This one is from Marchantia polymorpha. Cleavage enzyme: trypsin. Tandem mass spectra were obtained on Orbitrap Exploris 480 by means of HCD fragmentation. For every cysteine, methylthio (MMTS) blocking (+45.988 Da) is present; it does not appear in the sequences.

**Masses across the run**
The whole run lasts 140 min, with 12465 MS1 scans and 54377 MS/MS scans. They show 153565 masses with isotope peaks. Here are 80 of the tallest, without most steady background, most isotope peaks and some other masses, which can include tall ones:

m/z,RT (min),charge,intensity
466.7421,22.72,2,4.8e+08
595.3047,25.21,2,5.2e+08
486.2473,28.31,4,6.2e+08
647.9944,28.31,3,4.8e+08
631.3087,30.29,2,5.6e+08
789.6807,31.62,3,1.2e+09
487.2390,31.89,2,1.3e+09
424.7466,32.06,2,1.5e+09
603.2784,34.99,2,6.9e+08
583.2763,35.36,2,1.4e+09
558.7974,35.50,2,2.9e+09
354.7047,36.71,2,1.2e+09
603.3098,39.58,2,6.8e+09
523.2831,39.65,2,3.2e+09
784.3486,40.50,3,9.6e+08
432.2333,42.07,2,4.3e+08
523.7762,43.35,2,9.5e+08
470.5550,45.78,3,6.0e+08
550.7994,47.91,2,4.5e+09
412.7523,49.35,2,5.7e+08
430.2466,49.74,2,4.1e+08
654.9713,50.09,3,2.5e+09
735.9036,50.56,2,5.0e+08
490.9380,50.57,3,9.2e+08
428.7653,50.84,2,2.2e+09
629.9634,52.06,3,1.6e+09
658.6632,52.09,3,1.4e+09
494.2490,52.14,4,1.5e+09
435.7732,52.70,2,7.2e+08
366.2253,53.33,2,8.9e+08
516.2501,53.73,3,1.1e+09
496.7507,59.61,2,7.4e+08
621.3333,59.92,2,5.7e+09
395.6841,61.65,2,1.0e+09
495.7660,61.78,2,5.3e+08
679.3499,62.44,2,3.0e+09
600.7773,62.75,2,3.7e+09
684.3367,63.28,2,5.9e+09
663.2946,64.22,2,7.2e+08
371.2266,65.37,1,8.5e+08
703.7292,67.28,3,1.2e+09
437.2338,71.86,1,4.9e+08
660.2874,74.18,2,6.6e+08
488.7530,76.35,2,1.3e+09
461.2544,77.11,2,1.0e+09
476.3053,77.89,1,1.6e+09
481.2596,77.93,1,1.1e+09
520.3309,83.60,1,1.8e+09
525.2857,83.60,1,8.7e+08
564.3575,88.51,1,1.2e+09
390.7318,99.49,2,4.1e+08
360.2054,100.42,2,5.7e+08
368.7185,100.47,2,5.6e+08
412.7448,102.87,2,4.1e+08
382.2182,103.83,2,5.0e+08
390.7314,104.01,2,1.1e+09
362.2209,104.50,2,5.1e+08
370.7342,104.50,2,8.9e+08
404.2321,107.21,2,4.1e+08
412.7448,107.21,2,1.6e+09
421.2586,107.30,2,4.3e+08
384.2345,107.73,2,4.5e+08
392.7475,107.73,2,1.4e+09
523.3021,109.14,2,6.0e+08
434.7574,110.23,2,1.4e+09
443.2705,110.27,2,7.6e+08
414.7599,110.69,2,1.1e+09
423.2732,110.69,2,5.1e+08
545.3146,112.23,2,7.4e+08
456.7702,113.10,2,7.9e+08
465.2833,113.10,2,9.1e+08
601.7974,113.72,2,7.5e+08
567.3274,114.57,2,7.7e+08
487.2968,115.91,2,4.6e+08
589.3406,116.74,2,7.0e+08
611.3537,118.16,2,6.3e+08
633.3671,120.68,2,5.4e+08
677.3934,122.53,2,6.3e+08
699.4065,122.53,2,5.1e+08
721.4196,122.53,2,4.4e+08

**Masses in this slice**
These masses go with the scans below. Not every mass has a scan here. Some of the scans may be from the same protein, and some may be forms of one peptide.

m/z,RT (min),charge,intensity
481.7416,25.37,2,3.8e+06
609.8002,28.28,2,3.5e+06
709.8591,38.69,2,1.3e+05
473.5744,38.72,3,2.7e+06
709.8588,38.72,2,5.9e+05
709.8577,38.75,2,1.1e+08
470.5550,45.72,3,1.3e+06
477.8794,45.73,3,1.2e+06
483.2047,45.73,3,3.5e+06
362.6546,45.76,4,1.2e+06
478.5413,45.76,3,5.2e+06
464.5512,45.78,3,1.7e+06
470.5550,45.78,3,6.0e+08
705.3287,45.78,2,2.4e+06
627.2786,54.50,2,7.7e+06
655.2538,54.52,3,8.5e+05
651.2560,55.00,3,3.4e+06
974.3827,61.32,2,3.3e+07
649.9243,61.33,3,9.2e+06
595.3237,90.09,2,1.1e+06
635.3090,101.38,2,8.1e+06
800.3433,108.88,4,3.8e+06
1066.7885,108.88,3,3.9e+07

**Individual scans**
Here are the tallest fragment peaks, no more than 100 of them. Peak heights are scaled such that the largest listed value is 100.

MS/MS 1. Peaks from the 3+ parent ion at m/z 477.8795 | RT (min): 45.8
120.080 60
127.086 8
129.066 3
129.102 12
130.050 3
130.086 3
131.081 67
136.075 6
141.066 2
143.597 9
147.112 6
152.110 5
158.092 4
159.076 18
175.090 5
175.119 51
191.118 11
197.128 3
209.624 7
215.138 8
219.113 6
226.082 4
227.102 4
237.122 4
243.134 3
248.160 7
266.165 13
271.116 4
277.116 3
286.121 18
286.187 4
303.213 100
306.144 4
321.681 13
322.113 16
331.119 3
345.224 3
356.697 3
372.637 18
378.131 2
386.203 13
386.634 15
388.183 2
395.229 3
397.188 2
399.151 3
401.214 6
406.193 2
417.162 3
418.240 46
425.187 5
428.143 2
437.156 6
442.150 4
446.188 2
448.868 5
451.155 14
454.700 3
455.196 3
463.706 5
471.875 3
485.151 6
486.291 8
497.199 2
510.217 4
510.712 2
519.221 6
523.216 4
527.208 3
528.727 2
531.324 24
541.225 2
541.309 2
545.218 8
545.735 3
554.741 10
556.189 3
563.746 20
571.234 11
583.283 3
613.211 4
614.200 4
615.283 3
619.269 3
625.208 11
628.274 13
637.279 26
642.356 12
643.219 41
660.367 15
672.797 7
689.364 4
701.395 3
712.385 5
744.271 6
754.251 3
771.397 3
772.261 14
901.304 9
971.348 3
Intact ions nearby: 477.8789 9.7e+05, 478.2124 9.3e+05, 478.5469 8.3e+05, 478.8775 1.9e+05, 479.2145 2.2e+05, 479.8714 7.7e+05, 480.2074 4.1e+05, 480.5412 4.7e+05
Best match: SAFAEDEELDKR with a sodium ion in place of a proton (+21.982 Da); the site is not settled
Certainty: highly likely
Fragment assignments: 120.080: F immonium; 131.081: a2+; 141.066: b2-H2O+; 143.597: y2-NH3++; 152.110: y2++; 158.092: y1-NH3+; 159.076: b2+; 175.119: y1+; 191.118: internal-AF-CO; 209.624: y3++; 215.138: internal-EL-CO; 219.113: internal-AF; 243.134: internal-EL; 266.165: y4++; 286.187: y2-NH3+; 303.213: y2+; 306.144: b3+; 321.681: y5-H2O++; 401.214: y3-NH3+; 418.240: y3+; 448.868: y11+++; 455.196: y7-NH3++; 471.875: p-H2O+++; 531.324: y4+; 554.741: y9-H2O++; 563.746: y9++; 628.274: y10-H2O++; 637.279: y10++; 642.356: y5-H2O+; 660.367: y5+; 672.797: y11++

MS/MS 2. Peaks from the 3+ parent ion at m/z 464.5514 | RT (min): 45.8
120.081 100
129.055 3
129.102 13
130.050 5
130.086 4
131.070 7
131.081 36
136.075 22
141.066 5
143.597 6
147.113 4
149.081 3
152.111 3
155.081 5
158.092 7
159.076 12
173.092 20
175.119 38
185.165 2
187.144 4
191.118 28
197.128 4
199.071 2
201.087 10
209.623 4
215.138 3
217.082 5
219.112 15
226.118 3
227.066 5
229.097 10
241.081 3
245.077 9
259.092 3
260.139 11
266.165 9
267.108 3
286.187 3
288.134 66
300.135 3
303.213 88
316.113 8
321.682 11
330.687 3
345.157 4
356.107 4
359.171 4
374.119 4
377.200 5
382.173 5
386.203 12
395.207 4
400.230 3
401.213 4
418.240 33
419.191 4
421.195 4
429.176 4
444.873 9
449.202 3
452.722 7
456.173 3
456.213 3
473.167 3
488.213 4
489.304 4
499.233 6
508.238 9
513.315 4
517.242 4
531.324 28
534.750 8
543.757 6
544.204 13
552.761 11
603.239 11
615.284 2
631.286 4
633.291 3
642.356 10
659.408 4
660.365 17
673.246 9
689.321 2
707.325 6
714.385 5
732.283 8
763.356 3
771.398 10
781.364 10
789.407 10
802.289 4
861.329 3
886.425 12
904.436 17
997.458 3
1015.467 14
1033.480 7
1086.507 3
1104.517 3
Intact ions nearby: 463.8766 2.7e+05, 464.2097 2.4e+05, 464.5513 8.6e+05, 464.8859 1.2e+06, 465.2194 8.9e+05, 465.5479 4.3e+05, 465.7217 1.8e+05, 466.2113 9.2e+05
Relative to scan 1, the neutral mass is about 39.98 Da lighter. Shared peaks include scan 1's y1+, y2+, y2++, y3+, y3++, y4+, y4++ and y5+. Moved by the same mass, divided by the ion's charge: that scan's y9++ to 543.757.
Best match: SAFAE(-18.01)DEELDKR
Certainty: about even
Not ruled out: S(-18.01)AFAEDEELDKR - less likely
Same sequence; the site is what is uncertain.
Fragment assignments for the leading candidate: 120.081: F immonium; 131.081: a2+; 141.066: b2-H2O+; 143.597: y2-NH3++; 152.111: y2++; 158.092: y1-NH3+; 159.076: b2+; 175.119: y1+; 191.118: internal-AF-CO; 199.071: internal-E(-18.01)D-CO; 209.623: y3++; 217.082: internal-DE-CO; 219.112: internal-AF; 227.066: internal-E(-18.01)D; 241.081: internal-EE-H2O; 245.077: internal-DE; 259.092: internal-EE; 266.165: y4++; 286.187: y2-NH3+; 288.134: b3-H2O+; 303.213: y2+; 321.682: y5-H2O++; 330.687: y5++; 356.107: internal-E(-18.01)DE; 359.171: b4-H2O+; 374.119: internal-DEE; 386.203: y6-H2O++; 395.207: y6++; 400.230: y3-H2O+; 401.213: y3-NH3+; 418.240: y3+; 452.722: y7++; 488.213: b5+; 499.233: y8-H2O++; 508.238: y8++; 513.315: y4-H2O+; 531.324: y4+; 534.750: y9-H2O++; 543.757: y9++; 603.239: b6+; 642.356: y5-H2O+; 660.365: y5+; 732.283: b7+; 771.398: y6-H2O+; 789.407: y6+; 861.329: b8+; 886.425: y7-H2O+; 904.436: y7+; 997.458: y8-H2O+; 1015.467: y8+; 1086.507: y9+

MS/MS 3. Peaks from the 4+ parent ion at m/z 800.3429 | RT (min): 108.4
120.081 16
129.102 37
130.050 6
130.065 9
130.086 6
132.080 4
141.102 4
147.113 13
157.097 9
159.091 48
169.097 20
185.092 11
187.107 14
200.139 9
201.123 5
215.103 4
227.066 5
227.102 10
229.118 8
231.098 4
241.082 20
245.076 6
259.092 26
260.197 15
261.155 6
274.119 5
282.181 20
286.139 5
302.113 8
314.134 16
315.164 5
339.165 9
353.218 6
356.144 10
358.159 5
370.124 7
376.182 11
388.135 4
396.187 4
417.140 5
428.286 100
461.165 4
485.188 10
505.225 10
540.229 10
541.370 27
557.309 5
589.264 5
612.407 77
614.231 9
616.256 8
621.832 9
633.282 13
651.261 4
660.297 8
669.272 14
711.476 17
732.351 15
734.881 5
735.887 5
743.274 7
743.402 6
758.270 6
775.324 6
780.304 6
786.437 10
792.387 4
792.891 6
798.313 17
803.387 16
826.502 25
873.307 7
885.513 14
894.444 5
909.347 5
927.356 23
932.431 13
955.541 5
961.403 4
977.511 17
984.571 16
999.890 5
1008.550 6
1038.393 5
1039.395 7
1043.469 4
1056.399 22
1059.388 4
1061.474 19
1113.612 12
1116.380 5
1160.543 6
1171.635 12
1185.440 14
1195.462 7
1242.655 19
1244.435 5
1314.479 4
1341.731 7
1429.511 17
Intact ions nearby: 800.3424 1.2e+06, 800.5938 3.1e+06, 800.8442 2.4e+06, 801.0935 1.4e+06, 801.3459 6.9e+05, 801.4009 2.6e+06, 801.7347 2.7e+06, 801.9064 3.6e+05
Best match: SPEPEEEEEEEDWDAKS(+79.97)FEDVALPAIK
Certainty: more likely than not
Not ruled out: PSEPEEEEEEEDWDAKS(+79.97)FEDVALPAIK - less likely
These differ by one swap of neighbours.
Fragment assignments for the leading candidate: 120.081: F immonium; 129.102: y1-H2O+; 130.086: y1-NH3+; 141.102: internal-PA-CO; 147.113: y1+; 157.097: a2+; 159.091: W immonium; 169.097: internal-PA; 185.092: b2+; 187.107: internal-DV-CO; 200.139: internal-AK; 215.103: internal-DV; 227.066: internal-ED-H2O; 227.102: internal-PE; 231.098: internal-EE-CO; 241.082: internal-EE-H2O; 245.076: internal-ED; 259.092: internal-EE; 260.197: y2+; 274.119: internal-DW-CO; 282.181: internal-ALP; 286.139: a3+; 302.113: internal-DW; 314.134: b3+; 315.164: internal-DAK; 353.218: internal-ALPA; 356.144: internal-EPE; 370.124: internal-EEE-H2O; 388.135: internal-EEE; 417.140: internal-DWD; 428.286: y4+; 485.188: internal-EPEE; 540.229: b5+; 541.370: y5+; 612.407: y6+; 614.231: internal-PEEEE; 651.261: b6-H2O+; 669.272: b6+; 711.476: y7+; 734.881: y13++; 743.274: internal-PEEEEE; 743.402: y14-H3PO4++; 780.304: b7-H2O+; 792.387: y14++; 792.891: y14++ 13C; 798.313: b7+; 826.502: y8+; 909.347: b8-H2O+; 927.356: b8+; 955.541: y9+; 999.890: b17-H3PO4++; 1038.393: b9-H2O+; 1056.399: b9+; 1171.635: y11-H3PO4+; 1185.440: b10+; 1195.462: b20-H3PO4++; 1244.435: b20++; 1314.479: b11+; 1429.511: b12+

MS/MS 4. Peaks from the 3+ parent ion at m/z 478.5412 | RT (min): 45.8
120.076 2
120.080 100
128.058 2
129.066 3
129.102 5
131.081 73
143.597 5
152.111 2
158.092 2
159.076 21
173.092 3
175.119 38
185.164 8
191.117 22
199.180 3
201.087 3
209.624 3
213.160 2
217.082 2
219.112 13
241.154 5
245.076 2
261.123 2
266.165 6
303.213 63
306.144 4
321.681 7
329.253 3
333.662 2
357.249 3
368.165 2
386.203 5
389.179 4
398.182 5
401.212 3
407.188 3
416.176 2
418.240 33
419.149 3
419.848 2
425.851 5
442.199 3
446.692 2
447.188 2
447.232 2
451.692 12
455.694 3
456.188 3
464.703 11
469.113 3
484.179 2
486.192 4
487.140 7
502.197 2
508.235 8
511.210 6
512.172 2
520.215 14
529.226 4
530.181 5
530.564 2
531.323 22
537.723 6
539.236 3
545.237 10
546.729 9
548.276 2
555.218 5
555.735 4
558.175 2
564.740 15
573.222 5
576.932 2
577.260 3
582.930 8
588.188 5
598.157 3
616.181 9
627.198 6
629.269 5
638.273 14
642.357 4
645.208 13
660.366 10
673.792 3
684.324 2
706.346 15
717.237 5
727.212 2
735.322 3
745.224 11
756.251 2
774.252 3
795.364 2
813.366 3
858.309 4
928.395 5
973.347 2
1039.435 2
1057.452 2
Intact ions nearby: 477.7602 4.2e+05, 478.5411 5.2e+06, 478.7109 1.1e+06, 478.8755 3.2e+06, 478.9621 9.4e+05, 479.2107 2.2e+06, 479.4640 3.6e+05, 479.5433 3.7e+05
Against scan 1, this peptide measures about 1.99 Da heavier. The peaks in common include scan 1's y1+, y2+, y2++, y3+, y3++, y4+, y4++ and y5+. Moved by the same mass, divided by the ion's charge: that scan's y9++ to 564.740, y10++ to 638.273, y11++ to 673.792.
Best match: SAFAEDEELDKR with an aluminium ion in place of three protons (+23.958 Da) (unlocalised)
Certainty: highly likely
Fragment assignments: 120.080: F immonium; 131.081: a2+; 143.597: y2-NH3++; 152.111: y2++; 158.092: y1-NH3+; 159.076: b2+; 173.092: internal-AE-CO; 175.119: y1+; 191.117: internal-AF-CO; 201.087: internal-AE; 209.624: y3++; 217.082: internal-ED-CO; 219.112: internal-AF; 245.076: internal-ED; 266.165: y4++; 303.213: y2+; 306.144: b3+; 321.681: y5-H2O++; 398.182: y6-H2O++; 401.212: y3-NH3+; 407.188: y6++; 418.240: y3+; 425.851: y10+++; 455.694: y7-H2O++; 456.188: y7-NH3++; 464.703: y7++; 469.113: internal-AEDE(+23.96); 520.215: y8-H2O++; 529.226: y8++; 531.323: y4+; 555.735: y9-H2O++; 564.740: y9++; 629.269: y10-H2O++; 638.273: y10++; 642.357: y5-H2O+; 660.366: y5+; 673.792: y11++; 774.252: b7+; 813.366: y6+; 928.395: y7+

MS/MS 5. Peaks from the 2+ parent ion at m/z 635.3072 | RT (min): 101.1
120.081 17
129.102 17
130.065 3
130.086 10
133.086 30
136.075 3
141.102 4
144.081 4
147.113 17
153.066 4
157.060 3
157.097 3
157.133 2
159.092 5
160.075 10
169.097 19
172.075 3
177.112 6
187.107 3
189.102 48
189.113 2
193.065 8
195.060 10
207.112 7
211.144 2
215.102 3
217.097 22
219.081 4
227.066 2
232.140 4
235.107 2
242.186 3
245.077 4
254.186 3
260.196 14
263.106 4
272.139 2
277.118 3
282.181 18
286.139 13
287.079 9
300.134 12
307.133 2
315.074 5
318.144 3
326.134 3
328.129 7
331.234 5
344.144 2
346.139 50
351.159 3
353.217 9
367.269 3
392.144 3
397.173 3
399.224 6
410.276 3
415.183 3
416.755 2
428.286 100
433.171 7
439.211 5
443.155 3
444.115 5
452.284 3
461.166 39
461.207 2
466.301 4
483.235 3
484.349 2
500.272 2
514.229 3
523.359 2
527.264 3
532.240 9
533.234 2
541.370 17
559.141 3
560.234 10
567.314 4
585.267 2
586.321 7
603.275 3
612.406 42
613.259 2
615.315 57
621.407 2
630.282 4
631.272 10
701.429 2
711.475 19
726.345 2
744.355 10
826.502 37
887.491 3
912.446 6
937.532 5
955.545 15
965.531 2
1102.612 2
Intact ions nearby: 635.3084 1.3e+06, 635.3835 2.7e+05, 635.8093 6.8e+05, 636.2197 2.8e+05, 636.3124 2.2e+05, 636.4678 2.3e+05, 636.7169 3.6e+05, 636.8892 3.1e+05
Best match: S(+79.97)FEDVALPAIK
Certainty: almost certain
Fragment assignments: 120.081: F immonium; 129.102: y1-H2O+; 130.086: y1-NH3+; 141.102: internal-PA-CO; 147.113: y1+; 169.097: internal-PA; 187.107: internal-DV-CO; 211.144: internal-LP; 215.102: internal-DV; 217.097: b2-H3PO4+; 227.066: internal-ED-H2O; 242.186: y2-H2O+; 245.077: internal-ED; 260.196: y2+; 277.118: internal-FE; 282.181: internal-ALP; 286.139: internal-DVA; 287.079: a2+; 315.074: b2+; 326.134: internal-EDV-H2O; 331.234: y3+; 344.144: internal-EDV; 346.139: b3-H3PO4+; 353.217: internal-ALPA; 392.144: internal-FED; 399.224: internal-DVAL; 410.276: y4-H2O+; 415.183: internal-EDVA; 428.286: y4+; 444.115: b3+; 461.166: b4-H3PO4+; 541.370: y5+; 559.141: b4+; 560.234: b5-H3PO4+; 586.321: p-H3PO4++; 612.406: y6+; 631.272: b6-H3PO4+; 711.475: y7+; 744.355: b7-H3PO4+; 826.502: y8+; 912.446: b9-H3PO4+; 937.532: y9-H2O+; 955.545: y9+; 1102.612: y10+

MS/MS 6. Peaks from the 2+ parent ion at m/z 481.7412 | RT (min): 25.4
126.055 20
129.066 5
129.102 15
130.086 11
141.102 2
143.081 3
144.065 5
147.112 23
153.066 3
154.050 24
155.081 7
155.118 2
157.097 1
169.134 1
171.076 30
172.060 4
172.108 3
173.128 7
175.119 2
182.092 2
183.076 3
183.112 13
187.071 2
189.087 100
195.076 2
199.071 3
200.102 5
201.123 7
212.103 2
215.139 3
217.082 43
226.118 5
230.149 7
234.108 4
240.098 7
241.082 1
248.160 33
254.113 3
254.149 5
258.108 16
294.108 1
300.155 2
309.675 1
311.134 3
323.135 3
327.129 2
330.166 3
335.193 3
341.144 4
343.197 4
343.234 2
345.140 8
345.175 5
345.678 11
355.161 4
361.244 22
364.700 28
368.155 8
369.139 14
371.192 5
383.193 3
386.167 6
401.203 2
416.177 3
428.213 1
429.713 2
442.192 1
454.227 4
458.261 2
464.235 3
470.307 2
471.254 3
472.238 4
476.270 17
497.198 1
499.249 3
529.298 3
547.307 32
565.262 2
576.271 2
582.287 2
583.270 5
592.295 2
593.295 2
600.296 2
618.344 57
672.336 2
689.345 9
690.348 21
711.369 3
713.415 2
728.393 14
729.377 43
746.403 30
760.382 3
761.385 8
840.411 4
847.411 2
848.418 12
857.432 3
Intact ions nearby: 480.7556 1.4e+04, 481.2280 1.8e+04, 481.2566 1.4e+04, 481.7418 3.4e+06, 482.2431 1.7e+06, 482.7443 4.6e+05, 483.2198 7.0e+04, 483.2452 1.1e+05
Best match: SEQAADLTK
Certainty: almost certain
Fragment assignments: 129.102: y1-H2O+; 130.086: y1-NH3+; 143.081: internal-AA; 147.112: y1+; 172.108: internal-QA-CO; 187.071: internal-AD; 189.087: a2+; 199.071: b2-H2O+; 200.102: internal-QA; 215.139: internal-LT; 217.082: b2+; 230.149: y2-H2O+; 240.098: internal-EQ-H2O; 248.160: y2+; 258.108: internal-EQ; 300.155: internal-ADL; 309.675: y6++; 327.129: b3-H2O+; 330.166: internal-DLT; 343.234: y3-H2O+; 345.140: b3+; 361.244: y3+; 364.700: y7-H2O++; 371.192: internal-AADL; 386.167: internal-QAAD; 401.203: internal-ADLT; 416.177: b4+; 429.713: y8-NH3++; 458.261: y4-H2O+; 476.270: y4+; 529.298: y5-H2O+; 547.307: y5+; 618.344: y6+; 728.393: y7-H2O+; 729.377: y7-NH3+; 746.403: y7+; 857.432: y8-H2O+

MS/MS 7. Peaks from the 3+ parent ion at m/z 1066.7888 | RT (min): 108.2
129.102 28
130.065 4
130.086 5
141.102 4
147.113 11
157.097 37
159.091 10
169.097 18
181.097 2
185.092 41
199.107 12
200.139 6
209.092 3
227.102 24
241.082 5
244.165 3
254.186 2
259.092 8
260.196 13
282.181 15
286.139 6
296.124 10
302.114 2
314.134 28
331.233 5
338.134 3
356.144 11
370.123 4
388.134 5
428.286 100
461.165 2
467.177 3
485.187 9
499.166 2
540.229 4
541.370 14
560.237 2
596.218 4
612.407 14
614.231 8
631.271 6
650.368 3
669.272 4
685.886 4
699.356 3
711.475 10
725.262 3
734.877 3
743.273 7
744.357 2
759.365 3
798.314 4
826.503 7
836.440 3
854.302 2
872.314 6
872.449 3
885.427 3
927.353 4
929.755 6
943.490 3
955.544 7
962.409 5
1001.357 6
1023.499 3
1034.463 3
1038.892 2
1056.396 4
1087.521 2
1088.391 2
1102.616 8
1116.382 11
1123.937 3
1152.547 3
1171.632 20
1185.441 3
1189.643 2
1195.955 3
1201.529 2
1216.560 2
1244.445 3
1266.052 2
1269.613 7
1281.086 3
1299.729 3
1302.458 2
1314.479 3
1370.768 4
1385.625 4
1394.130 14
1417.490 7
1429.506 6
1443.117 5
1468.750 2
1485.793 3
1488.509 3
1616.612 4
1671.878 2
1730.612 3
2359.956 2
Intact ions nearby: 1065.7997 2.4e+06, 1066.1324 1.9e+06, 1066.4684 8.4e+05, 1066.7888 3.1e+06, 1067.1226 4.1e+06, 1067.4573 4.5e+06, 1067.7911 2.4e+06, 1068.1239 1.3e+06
Relative to scan 5, the neutral mass is about 1928.74 Da heavier. The peaks in common include that scan's y3+, y4+, y5+, y6+, y7+, y8+, y9+ and y10+.
Best match: SPEPEEEEEEEDWDAKS(+79.97)FEDVALPAIK
Certainty: almost certain
Fragment assignments: 129.102: y1-H2O+; 130.086: y1-NH3+; 141.102: internal-PA-CO; 147.113: y1+; 157.097: a2+; 159.091: W immonium; 169.097: internal-PA; 185.092: b2+; 199.107: internal-PE-CO; 200.139: internal-AK; 209.092: internal-PE-H2O; 227.102: internal-PE; 241.082: internal-EE-H2O; 259.092: internal-EE; 260.196: y2+; 282.181: internal-ALP; 286.139: a3+; 296.124: b3-H2O+; 302.114: internal-DW; 314.134: b3+; 331.233: y3+; 338.134: internal-EPE-H2O; 356.144: internal-EPE; 370.123: internal-EEE-H2O; 388.134: internal-EEE; 428.286: y4+; 485.187: internal-EPEE; 540.229: b5+; 541.370: y5+; 612.407: y6+; 614.231: internal-PEEEE; 650.368: y12-H3PO4++; 669.272: b6+; 685.886: y13-H3PO4++; 699.356: y12++; 711.475: y7+; 734.877: y13++; 743.273: internal-PEEEEE; 798.314: b7+; 826.503: y8+; 836.440: y15-H3PO4++; 885.427: y15++; 927.353: b8+; 955.544: y9+; 962.409: y24+++; 1056.396: b9+; 1087.521: y19-H3PO4++; 1102.616: y10+; 1171.632: y11-H3PO4+; 1185.441: b10+; 1216.560: y21-H3PO4++; 1244.445: b20++; 1269.613: y11+; 1281.086: y22-H3PO4++; 1299.729: y12-H3PO4+; 1314.479: b11+; 1370.768: y13-H3PO4+; 1394.130: y24-H3PO4++; 1429.506: b12+; 1443.117: y24++; 1468.750: y13+; 1485.793: y14-H3PO4+; 1671.878: y15-H3PO4+; 1730.612: b14+

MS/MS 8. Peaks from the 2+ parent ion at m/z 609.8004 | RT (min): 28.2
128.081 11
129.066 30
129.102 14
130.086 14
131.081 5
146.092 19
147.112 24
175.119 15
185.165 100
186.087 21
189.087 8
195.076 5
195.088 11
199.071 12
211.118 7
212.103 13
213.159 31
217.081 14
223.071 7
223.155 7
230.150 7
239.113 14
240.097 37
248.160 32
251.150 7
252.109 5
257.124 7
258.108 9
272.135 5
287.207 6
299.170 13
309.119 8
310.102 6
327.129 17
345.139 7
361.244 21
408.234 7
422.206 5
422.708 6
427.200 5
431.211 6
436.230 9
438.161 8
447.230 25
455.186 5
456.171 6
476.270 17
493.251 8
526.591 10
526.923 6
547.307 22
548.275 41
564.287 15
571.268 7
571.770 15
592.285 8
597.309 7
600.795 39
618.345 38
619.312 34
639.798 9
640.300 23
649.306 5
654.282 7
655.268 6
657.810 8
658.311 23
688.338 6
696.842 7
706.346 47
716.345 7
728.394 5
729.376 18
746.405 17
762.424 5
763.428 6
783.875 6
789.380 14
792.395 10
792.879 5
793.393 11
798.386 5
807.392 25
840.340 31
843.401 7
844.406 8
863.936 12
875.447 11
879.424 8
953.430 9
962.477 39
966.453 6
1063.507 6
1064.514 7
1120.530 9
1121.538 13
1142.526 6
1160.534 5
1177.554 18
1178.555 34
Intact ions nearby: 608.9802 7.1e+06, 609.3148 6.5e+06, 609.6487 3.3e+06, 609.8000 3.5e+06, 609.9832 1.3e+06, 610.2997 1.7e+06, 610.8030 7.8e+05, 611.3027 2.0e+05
Compared with scan 6, the neutral mass is about 256.12 Da heavier. Recurring here: scan 6's y1+, y2+, y3+, y4+, y5+, y6+ and y7+.
Best match: QQSEQAADLTK
Certainty: almost certain
Fragment assignments: 129.102: y1-H2O+; 130.086: y1-NH3+; 147.112: y1+; 230.150: y2-H2O+; 239.113: b2-H2O+; 240.097: b2-NH3+; 248.160: y2+; 257.124: b2+; 258.108: internal-AAD; 327.129: b3-NH3+; 345.139: internal-QSE; 361.244: y3+; 455.186: b4-H2O+; 456.171: b4-NH3+; 476.270: y4+; 547.307: y5+; 600.795: p-H2O++; 618.345: y6+; 654.282: b6-H2O+; 655.268: b6-NH3+; 728.394: y7-H2O+; 729.376: y7-NH3+; 746.405: y7+; 840.340: b8-H2O+; 875.447: y8+; 953.430: b9-H2O+; 962.477: y9+

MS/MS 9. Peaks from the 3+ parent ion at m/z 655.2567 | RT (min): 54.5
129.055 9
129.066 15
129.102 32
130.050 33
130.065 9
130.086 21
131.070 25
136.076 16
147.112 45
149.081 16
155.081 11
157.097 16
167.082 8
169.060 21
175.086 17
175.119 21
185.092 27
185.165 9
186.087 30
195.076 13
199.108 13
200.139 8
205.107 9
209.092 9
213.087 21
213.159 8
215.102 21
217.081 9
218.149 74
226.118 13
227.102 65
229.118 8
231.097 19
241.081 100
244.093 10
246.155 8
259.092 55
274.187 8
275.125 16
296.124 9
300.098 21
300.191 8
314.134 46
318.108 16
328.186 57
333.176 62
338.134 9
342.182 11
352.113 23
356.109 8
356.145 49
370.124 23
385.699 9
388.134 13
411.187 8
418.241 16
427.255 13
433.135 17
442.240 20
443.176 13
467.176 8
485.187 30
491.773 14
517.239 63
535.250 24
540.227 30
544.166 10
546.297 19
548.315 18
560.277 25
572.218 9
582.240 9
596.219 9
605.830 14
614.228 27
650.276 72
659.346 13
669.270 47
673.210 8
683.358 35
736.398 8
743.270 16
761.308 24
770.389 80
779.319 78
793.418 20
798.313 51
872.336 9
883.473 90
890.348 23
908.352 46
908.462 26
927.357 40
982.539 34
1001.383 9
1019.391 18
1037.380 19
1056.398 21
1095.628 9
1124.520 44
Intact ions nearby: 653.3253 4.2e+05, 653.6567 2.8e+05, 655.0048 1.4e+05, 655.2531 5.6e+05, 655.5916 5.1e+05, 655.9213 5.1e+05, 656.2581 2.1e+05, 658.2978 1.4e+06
Against scan 7, this peptide measures about 1234.60 Da lighter. Shared peaks include that scan's b2+, b3+, b5+, b6+, b7+, b8+, b9+ and y1+.
Best match: SPEPEEEEEEEDW(+15.99)DAK
Certainty: more likely than not
Fragment assignments: 129.102: y1-H2O+; 130.086: y1-NH3+; 147.112: y1+; 157.097: a2+; 167.082: b2-H2O+; 185.092: b2+; 200.139: y2-H2O+; 218.149: y2+; 296.124: b3-H2O+; 314.134: b3+; 333.176: y3+; 338.134: internal-EPE-H2O; 356.145: internal-EPE; 370.124: internal-EEE-H2O; 388.134: internal-EEE; 411.187: b4+; 433.135: internal-DW(+15.99)D; 485.187: internal-EPEE; 517.239: y4-H2O+; 535.250: y4+; 540.227: b5+; 582.240: internal-PEPEE; 614.228: internal-PEEEE; 650.276: y5+; 669.270: b6+; 743.270: internal-PEEEEE; 761.308: y6-H2O+; 779.319: y6+; 798.313: b7+; 927.357: b8+; 1019.391: y8-H2O+; 1056.398: b9+

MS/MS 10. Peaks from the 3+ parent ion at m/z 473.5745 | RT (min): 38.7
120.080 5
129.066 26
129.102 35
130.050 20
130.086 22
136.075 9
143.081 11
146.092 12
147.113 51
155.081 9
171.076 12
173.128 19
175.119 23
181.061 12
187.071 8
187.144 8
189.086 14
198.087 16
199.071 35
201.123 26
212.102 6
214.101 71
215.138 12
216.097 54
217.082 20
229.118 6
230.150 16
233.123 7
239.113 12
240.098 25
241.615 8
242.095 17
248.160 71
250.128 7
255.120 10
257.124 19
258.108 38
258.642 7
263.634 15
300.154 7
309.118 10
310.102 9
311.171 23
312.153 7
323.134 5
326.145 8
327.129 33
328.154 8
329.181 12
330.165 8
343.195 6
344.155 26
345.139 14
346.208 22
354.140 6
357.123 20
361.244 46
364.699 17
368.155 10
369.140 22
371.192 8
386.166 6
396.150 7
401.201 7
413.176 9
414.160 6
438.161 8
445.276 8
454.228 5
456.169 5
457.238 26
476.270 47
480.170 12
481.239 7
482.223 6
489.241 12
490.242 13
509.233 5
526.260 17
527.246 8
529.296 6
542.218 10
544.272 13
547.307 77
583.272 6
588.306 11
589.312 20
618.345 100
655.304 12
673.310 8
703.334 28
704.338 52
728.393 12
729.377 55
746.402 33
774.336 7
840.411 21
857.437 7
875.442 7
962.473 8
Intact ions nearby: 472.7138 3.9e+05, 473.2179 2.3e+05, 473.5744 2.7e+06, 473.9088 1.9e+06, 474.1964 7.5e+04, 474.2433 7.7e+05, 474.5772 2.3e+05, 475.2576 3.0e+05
Compared with scan 8, the neutral mass is about 200.12 Da heavier. The peaks in common include that scan's y2+, y3+, y4+, y5+, y6+, y7+, y8+ and y9+. Moved by the same mass: scan 8's b2+ to 457.238 (b4+ here).
Best match: ISQQSEQAADLTK
Certainty: almost certain
Fragment assignments: 129.102: y1-H2O+; 130.086: y1-NH3+; 143.081: internal-AA; 147.113: y1+; 173.128: a2+; 187.071: internal-AD; 187.144: internal-LT-CO; 189.086: internal-SE-CO; 198.087: internal-SQ-H2O; 199.071: internal-SE-H2O; 201.123: b2+; 215.138: internal-LT; 216.097: internal-SQ; 217.082: internal-SE; 229.118: internal-DL; 230.150: y2-H2O+; 240.098: internal-EQ-H2O; 248.160: y2+; 257.124: internal-QQ; 258.108: internal-EQ; 300.154: internal-ADL; 311.171: b3-H2O+; 312.153: b3-NH3+; 326.145: internal-SQQ-H2O; 327.129: internal-QSE-H2O; 329.181: b3+; 330.165: internal-DLT; 344.155: internal-SQQ; 345.139: internal-QSE; 361.244: y3+; 364.699: y7-H2O++; 371.192: internal-AADL; 386.166: internal-QAAD; 401.201: internal-ADLT; 457.238: b4+; 476.270: y4+; 526.260: b5-H2O+; 527.246: b5-NH3+; 529.296: y5-H2O+; 544.272: b5+; 547.307: y5+; 618.345: y6+; 655.304: b6-H2O+; 673.310: b6+; 728.393: y7-H2O+; 729.377: y7-NH3+; 746.402: y7+; 857.437: y8-H2O+; 875.442: y8+; 962.473: y9+

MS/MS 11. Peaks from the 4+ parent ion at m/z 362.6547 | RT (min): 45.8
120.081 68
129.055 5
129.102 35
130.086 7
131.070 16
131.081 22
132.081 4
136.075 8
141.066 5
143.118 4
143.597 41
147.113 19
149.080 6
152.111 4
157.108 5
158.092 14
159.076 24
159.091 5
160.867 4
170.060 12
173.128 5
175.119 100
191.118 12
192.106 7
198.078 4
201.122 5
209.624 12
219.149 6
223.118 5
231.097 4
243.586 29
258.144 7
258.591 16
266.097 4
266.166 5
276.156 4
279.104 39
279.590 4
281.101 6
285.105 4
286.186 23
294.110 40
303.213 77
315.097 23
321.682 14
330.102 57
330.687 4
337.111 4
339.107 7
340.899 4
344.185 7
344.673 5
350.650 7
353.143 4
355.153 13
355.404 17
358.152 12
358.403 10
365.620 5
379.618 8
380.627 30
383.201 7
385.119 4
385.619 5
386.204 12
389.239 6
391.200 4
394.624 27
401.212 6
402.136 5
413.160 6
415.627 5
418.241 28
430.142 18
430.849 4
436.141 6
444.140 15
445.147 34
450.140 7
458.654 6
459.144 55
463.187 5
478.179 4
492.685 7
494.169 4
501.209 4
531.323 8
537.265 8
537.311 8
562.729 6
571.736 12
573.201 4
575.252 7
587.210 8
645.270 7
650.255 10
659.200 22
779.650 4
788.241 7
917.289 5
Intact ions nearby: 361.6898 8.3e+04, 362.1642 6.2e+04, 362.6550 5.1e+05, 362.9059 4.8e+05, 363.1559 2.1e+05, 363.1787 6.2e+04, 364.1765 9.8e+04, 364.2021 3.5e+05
Relative to scan 4, the neutral mass is about 13.99 Da heavier. Shared peaks include that scan's b2+, y1+, y2+, y2++, y3+, y3++, y4+ and y4++. Moved by the same mass, divided by the ion's charge: that scan's b7+ to 788.241, y9++ to 571.736, y10++ to 645.270.
Best match: SAFAEDEELDKR, carrying a calcium ion in place of two protons (+37.947 Da) at an undetermined site
Certainty: highly likely
Fragment assignments: 120.081: F immonium; 131.081: a2+; 141.066: b2-H2O+; 143.597: y2-NH3++; 152.111: y2++; 157.108: y1-H2O+; 158.092: y1-NH3+; 159.076: b2+; 175.119: y1+; 209.624: y3++; 266.166: y4++; 286.186: y2-NH3+; 303.213: y2+; 321.682: y5-H2O++; 330.687: y5++; 340.899: y11++++; 358.152: p-H2O++++; 358.403: p-H2O++++ 13C; 386.204: y6-H2O++; 401.212: y3-NH3+; 418.241: y3+; 531.323: y4+; 562.729: y9-H2O++; 571.736: y9++; 645.270: y10++; 659.200: b6+; 788.241: b7+; 917.289: b8+

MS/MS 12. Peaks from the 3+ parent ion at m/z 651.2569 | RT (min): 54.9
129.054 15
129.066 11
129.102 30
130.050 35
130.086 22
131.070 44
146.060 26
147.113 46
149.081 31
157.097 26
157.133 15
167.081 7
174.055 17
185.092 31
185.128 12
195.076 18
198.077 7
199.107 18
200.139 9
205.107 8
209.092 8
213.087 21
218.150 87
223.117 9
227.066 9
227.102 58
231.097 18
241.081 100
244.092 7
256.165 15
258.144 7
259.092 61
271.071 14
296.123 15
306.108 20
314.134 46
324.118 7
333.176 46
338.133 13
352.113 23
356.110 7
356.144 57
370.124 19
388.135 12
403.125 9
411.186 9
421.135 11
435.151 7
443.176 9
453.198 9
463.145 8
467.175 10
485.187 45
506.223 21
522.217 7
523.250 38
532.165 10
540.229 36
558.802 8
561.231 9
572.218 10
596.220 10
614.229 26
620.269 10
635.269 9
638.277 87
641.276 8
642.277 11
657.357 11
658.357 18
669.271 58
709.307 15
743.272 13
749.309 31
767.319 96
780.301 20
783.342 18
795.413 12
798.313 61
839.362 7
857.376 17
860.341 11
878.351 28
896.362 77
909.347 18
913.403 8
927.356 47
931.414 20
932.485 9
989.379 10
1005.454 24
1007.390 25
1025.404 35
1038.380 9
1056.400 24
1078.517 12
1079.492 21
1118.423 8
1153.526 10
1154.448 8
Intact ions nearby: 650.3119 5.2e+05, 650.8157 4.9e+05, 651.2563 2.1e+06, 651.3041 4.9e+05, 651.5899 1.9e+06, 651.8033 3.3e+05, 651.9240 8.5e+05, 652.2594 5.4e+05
Relative to scan 7, the neutral mass is about 1246.60 Da lighter. Shared peaks include scan 7's b2+, b3+, b5+, b6+, b7+, b8+, b9+ and y1+.
Best match: SPEPEEEEEEEDW(+3.99)DAK
Certainty: about even
Not ruled out: PSEPEEEEEEEDW(+3.99)DAK - less likely
These differ by one swap of neighbours.
Fragment assignments for the leading candidate: 129.102: y1-H2O+; 130.086: y1-NH3+; 147.113: y1+; 157.097: a2+; 167.081: b2-H2O+; 185.092: b2+; 199.107: internal-PE-CO; 200.139: y2-H2O+; 209.092: internal-PE-H2O; 218.150: y2+; 227.102: internal-PE; 231.097: internal-EE-CO; 241.081: internal-EE-H2O; 259.092: internal-EE; 296.123: b3-H2O+; 306.108: internal-DW(+3.99); 314.134: b3+; 333.176: y3+; 338.133: internal-EPE-H2O; 356.144: internal-EPE; 370.124: internal-EEE-H2O; 388.135: internal-EEE; 411.186: b4+; 421.135: internal-DW(+3.99)D; 435.151: internal-EDW(+3.99); 453.198: internal-PEPE; 485.187: internal-EPEE; 506.223: y4-NH3+; 522.217: b5-H2O+; 523.250: y4+; 540.229: b5+; 614.229: internal-PEEEE; 620.269: y5-H2O+; 638.277: y5+; 641.276: a6+; 669.271: b6+; 743.272: internal-PEEEEE; 749.309: y6-H2O+; 767.319: y6+; 780.301: b7-H2O+; 798.313: b7+; 878.351: y7-H2O+; 896.362: y7+; 909.347: b8-H2O+; 927.356: b8+; 1007.390: y8-H2O+; 1025.404: y8+; 1038.380: b9-H2O+; 1056.400: b9+; 1154.448: y9+

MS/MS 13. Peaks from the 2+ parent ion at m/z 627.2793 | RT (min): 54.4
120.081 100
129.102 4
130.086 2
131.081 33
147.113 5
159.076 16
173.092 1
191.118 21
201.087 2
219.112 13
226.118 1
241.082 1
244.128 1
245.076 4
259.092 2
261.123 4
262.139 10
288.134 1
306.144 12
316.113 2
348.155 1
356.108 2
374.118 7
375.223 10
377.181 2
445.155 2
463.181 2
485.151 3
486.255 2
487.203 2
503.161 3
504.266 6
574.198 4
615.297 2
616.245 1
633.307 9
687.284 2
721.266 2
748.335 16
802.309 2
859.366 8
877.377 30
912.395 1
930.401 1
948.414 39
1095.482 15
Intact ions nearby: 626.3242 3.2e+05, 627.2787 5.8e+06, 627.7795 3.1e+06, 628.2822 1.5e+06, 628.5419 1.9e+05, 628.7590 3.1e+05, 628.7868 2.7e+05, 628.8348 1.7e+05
Compared with scan 4, this peptide measures about 180.06 Da lighter. The peaks in common include that scan's b2+ and b3+. Moved by the same mass: that scan's y6+ to 633.307 (y5+ here), y7+ to 748.335 (y6+ here).
Best match: SAFAEDEELDK
Certainty: almost certain
Fragment assignments: 120.081: F immonium; 129.102: y1-H2O+; 130.086: y1-NH3+; 131.081: a2+; 147.113: y1+; 159.076: b2+; 173.092: internal-AE-CO; 191.118: internal-AF-CO; 201.087: internal-AE; 219.112: internal-AF; 241.082: internal-EE-H2O; 244.128: y2-H2O+; 245.076: internal-ED; 259.092: internal-EE; 262.139: y2+; 288.134: b3-H2O+; 306.144: b3+; 316.113: internal-AED; 348.155: internal-FAE; 356.108: internal-EDE-H2O; 374.118: internal-EDE; 375.223: y3+; 377.181: b4+; 445.155: internal-AEDE; 463.181: internal-FAED; 486.255: y4-H2O+; 487.203: internal-DEEL; 503.161: internal-EDEE; 504.266: y4+; 615.297: y5-H2O+; 633.307: y5+; 748.335: y6+; 859.366: y7-H2O+; 877.377: y7+; 930.401: y8-H2O+; 948.414: y8+; 1095.482: y9+

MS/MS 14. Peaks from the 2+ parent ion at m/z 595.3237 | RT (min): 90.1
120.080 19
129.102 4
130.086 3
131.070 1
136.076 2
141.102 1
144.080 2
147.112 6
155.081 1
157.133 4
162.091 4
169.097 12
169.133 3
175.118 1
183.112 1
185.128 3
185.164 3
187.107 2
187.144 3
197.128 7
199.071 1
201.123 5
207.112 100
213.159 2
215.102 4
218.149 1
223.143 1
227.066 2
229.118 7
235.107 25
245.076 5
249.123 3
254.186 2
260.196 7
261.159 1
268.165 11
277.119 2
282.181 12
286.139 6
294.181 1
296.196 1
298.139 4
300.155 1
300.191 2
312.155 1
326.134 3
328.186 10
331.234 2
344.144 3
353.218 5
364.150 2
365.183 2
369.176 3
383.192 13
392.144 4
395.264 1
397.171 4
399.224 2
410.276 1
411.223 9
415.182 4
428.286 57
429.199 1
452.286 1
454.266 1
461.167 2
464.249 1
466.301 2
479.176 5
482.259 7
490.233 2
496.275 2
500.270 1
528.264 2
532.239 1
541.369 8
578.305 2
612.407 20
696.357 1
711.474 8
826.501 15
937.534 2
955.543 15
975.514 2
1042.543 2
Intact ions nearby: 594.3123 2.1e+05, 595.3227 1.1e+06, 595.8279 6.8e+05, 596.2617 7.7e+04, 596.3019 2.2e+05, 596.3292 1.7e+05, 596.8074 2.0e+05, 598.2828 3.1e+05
Against scan 5, this peptide measures about 79.97 Da lighter. Shared peaks include that scan's y2+, y3+, y4+, y5+, y6+, y7+, y8+ and y9+. Shifted by that mass: that scan's b2+ to 235.107, b3+ to 364.150, b4+ to 479.176.
Best match: SFEDVALPAIK
Certainty: almost certain
Fragment assignments: 120.080: F immonium; 129.102: y1-H2O+; 130.086: y1-NH3+; 141.102: internal-PA-CO; 147.112: y1+; 157.133: internal-AL-CO; 169.097: internal-PA; 185.128: internal-AL; 187.107: internal-DV-CO; 207.112: a2+; 215.102: internal-DV; 227.066: internal-ED-H2O; 235.107: b2+; 245.076: internal-ED; 249.123: internal-FE-CO; 260.196: y2+; 277.119: internal-FE; 282.181: internal-ALP; 286.139: internal-DVA; 326.134: internal-EDV-H2O; 331.234: y3+; 344.144: internal-EDV; 353.218: internal-ALPA; 364.150: b3+; 392.144: internal-FED; 395.264: internal-LPAI; 399.224: internal-DVAL; 410.276: y4-H2O+; 415.182: internal-EDVA; 428.286: y4+; 461.167: b4-H2O+; 479.176: b4+; 541.369: y5+; 612.407: y6+; 711.474: y7+; 826.501: y8+; 937.534: y9-H2O+; 955.543: y9+

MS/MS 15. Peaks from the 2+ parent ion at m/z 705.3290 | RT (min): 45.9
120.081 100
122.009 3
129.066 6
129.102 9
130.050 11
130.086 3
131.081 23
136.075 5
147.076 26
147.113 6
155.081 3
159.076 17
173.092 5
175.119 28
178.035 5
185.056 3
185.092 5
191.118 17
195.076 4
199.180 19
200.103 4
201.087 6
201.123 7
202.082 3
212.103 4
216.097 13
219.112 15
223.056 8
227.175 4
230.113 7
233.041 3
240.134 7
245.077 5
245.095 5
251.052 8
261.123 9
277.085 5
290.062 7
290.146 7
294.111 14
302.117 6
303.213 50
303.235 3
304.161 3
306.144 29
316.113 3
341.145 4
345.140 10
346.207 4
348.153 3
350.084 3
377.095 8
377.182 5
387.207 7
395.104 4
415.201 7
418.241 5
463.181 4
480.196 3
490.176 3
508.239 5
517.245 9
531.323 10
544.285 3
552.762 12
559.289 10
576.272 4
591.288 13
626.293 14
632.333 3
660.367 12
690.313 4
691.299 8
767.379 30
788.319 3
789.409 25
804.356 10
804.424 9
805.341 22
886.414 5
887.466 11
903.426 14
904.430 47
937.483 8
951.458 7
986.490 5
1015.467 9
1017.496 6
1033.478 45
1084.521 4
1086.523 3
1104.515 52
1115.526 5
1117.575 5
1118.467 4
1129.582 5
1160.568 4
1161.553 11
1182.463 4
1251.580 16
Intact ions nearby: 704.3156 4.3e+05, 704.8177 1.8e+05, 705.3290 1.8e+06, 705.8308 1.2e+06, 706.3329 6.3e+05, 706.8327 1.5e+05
Against scan 1, the neutral mass is about 21.97 Da lighter. The peaks in common include that scan's b2+, b3+, y1+, y2+, y3+, y4+ and y5+. Moved by the same mass, divided by the ion's charge: scan 1's y9++ to 552.762, y10++ to 626.293.
Best match: SAFAEDEELDKR
Certainty: almost certain
Fragment assignments: 120.081: F immonium; 131.081: a2+; 159.076: b2+; 173.092: internal-AE-CO; 175.119: y1+; 191.118: internal-AF-CO; 201.087: internal-AE; 219.112: internal-AF; 245.077: internal-ED; 303.213: y2+; 306.144: b3+; 316.113: internal-AED; 348.153: internal-FAE; 377.182: b4+; 418.241: y3+; 463.181: internal-FAED; 508.239: y8-H2O++; 517.245: y8++; 531.323: y4+; 552.762: y9++; 626.293: y10++; 660.367: y5+; 789.409: y6+; 904.430: y7+; 1015.467: y8-H2O+; 1033.478: y8+; 1104.515: y9+; 1251.580: y10+

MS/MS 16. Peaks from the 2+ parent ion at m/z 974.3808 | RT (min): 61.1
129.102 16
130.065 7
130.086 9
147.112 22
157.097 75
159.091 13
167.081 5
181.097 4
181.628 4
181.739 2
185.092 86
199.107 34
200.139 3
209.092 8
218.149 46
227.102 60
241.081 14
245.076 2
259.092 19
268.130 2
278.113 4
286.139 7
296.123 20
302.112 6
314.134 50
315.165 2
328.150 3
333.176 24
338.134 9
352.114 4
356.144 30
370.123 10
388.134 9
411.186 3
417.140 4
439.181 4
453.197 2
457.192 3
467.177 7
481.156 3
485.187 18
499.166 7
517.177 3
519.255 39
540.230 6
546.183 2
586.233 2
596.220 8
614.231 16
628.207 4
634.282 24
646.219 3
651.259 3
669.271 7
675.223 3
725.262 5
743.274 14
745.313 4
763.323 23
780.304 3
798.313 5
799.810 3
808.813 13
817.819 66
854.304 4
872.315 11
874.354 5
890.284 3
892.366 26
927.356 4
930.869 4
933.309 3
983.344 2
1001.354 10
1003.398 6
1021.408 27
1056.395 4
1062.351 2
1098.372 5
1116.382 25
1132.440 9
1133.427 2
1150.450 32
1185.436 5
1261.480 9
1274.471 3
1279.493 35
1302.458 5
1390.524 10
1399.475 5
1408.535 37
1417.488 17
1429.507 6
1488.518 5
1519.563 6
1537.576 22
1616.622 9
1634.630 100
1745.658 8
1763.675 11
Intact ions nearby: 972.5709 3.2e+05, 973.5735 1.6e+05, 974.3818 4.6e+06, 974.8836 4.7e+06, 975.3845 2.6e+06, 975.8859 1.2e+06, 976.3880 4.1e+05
Relative to scan 7, this peptide measures about 1250.60 Da lighter. The peaks in common include that scan's b5+, b6+, b7+, b8+, b9+, b10+, b12+ and y1+. Shifted by that mass, divided by the ion's charge: scan 7's y13+ to 218.149 (y2+ here), y24++ to 817.819 (y13++ here).
Best match: SPEPEEEEEEEDWDAK
Certainty: almost certain
Fragment assignments: 129.102: y1-H2O+; 130.086: y1-NH3+; 147.112: y1+; 157.097: a2+; 159.091: W immonium; 167.081: b2-H2O+; 185.092: b2+; 199.107: internal-PE-CO; 200.139: y2-H2O+; 209.092: internal-PE-H2O; 218.149: y2+; 227.102: internal-PE; 241.081: internal-EE-H2O; 245.076: internal-ED; 259.092: internal-EE; 286.139: a3+; 296.123: b3-H2O+; 302.112: internal-DW; 314.134: b3+; 315.165: y3-H2O+; 333.176: y3+; 338.134: internal-EPE-H2O; 356.144: internal-EPE; 370.123: internal-EEE-H2O; 388.134: internal-EEE; 411.186: b4+; 417.140: internal-DWD; 453.197: internal-PEPE; 485.187: internal-EPEE; 517.177: internal-EEEE; 519.255: y4+; 540.230: b5+; 546.183: internal-EDWD; 614.231: internal-PEEEE; 634.282: y5+; 651.259: b6-H2O+; 669.271: b6+; 743.274: internal-PEEEEE; 745.313: y6-H2O+; 763.323: y6+; 780.304: b7-H2O+; 798.313: b7+; 808.813: y13-H2O++; 817.819: y13++; 874.354: y7-H2O+; 892.366: y7+; 927.356: b8+; 930.869: y15++; 1003.398: y8-H2O+; 1021.408: y8+; 1056.395: b9+; 1132.440: y9-H2O+; 1133.427: y9-NH3+; 1150.450: y9+; 1185.436: b10+; 1261.480: y10-H2O+; 1279.493: y10+; 1390.524: y11-H2O+; 1408.535: y11+; 1429.507: b12+; 1519.563: y12-H2O+; 1537.576: y12+; 1616.622: y13-H2O+; 1634.630: y13+; 1745.658: y14-H2O+; 1763.675: y14+

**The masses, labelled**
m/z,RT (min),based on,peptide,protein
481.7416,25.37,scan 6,SEQAADLTK,Eukaryotic translation initiation factor 5B (A0A176VVP8)
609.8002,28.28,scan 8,QQSEQAADLTK,Eukaryotic translation initiation factor 5B (A0A176VVP8)
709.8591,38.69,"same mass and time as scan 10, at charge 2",ISQQSEQAADLTK,Eukaryotic translation initiation factor 5B (A0A176VVP8)
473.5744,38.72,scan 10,ISQQSEQAADLTK,Eukaryotic translation initiation factor 5B (A0A176VVP8)
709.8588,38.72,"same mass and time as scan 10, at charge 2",ISQQSEQAADLTK,Eukaryotic translation initiation factor 5B (A0A176VVP8)
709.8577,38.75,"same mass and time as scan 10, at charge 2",ISQQSEQAADLTK,Eukaryotic translation initiation factor 5B (A0A176VVP8)
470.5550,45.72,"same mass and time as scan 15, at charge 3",SAFAEDEELDKR,Eukaryotic translation initiation factor 5B (A0A176VVP8)
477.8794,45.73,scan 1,"SAFAEDEELDKR and a sodium ion in place of a proton (+21.982 Da), position not fixed by the fragments",Eukaryotic translation initiation factor 5B (A0A176VVP8)
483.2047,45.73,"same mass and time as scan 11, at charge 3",SAFAEDEELDKR + a calcium ion in place of two protons (+37.947 Da) (site open),Eukaryotic translation initiation factor 5B (A0A176VVP8)
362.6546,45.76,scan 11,"SAFAEDEELDKR and a calcium ion in place of two protons (+37.947 Da), position not fixed by the fragments",Eukaryotic translation initiation factor 5B (A0A176VVP8)
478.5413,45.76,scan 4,SAFAEDEELDKR with an aluminium ion in place of three protons (+23.958 Da); the site is not settled,Eukaryotic translation initiation factor 5B (A0A176VVP8)
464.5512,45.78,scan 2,SAFAE(-18.01)DEELDKR (uncertain),"Eukaryotic translation initiation factor 5B (A0A176VVP8), if the peptide is right"
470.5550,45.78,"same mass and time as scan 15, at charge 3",SAFAEDEELDKR,Eukaryotic translation initiation factor 5B (A0A176VVP8)
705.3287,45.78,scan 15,SAFAEDEELDKR,Eukaryotic translation initiation factor 5B (A0A176VVP8)
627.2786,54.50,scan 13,SAFAEDEELDK,Eukaryotic translation initiation factor 5B (A0A176VVP8)
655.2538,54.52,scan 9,SPEPEEEEEEEDW(+15.99)DAK (uncertain),"Eukaryotic translation initiation factor 5B (A0A176VVP8), if the peptide is right"
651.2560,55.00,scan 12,SPEPEEEEEEEDW(+3.99)DAK (uncertain),"Eukaryotic translation initiation factor 5B (A0A176VVP8), if the peptide is right"
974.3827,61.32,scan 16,SPEPEEEEEEEDWDAK,Eukaryotic translation initiation factor 5B (A0A176VVP8)
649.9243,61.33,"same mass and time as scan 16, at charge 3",SPEPEEEEEEEDWDAK,Eukaryotic translation initiation factor 5B (A0A176VVP8)
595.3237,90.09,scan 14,SFEDVALPAIK,Eukaryotic translation initiation factor 5B (A0A176VVP8)
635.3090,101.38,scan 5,S(+79.97)FEDVALPAIK,Eukaryotic translation initiation factor 5B (A0A176VVP8)
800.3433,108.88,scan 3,SPEPEEEEEEEDWDAKS(+79.97)FEDVALPAIK (uncertain),"Eukaryotic translation initiation factor 5B (A0A176VVP8), if the peptide is right"
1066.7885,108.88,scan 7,SPEPEEEEEEEDWDAKS(+79.97)FEDVALPAIK,Eukaryotic translation initiation factor 5B (A0A176VVP8)

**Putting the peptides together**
- Scans 1, 4, 5, 6, 7, 8, 10, 11, 13, 14, 15 and 16: 8 peptides of Eukaryotic translation initiation factor 5B (AXG93_4242s1090, A0A176VVP8). These scans cover residues 743-755 and 799-837 of its 1601 residues. Scans 2, 3, 9 and 12 may belong here too.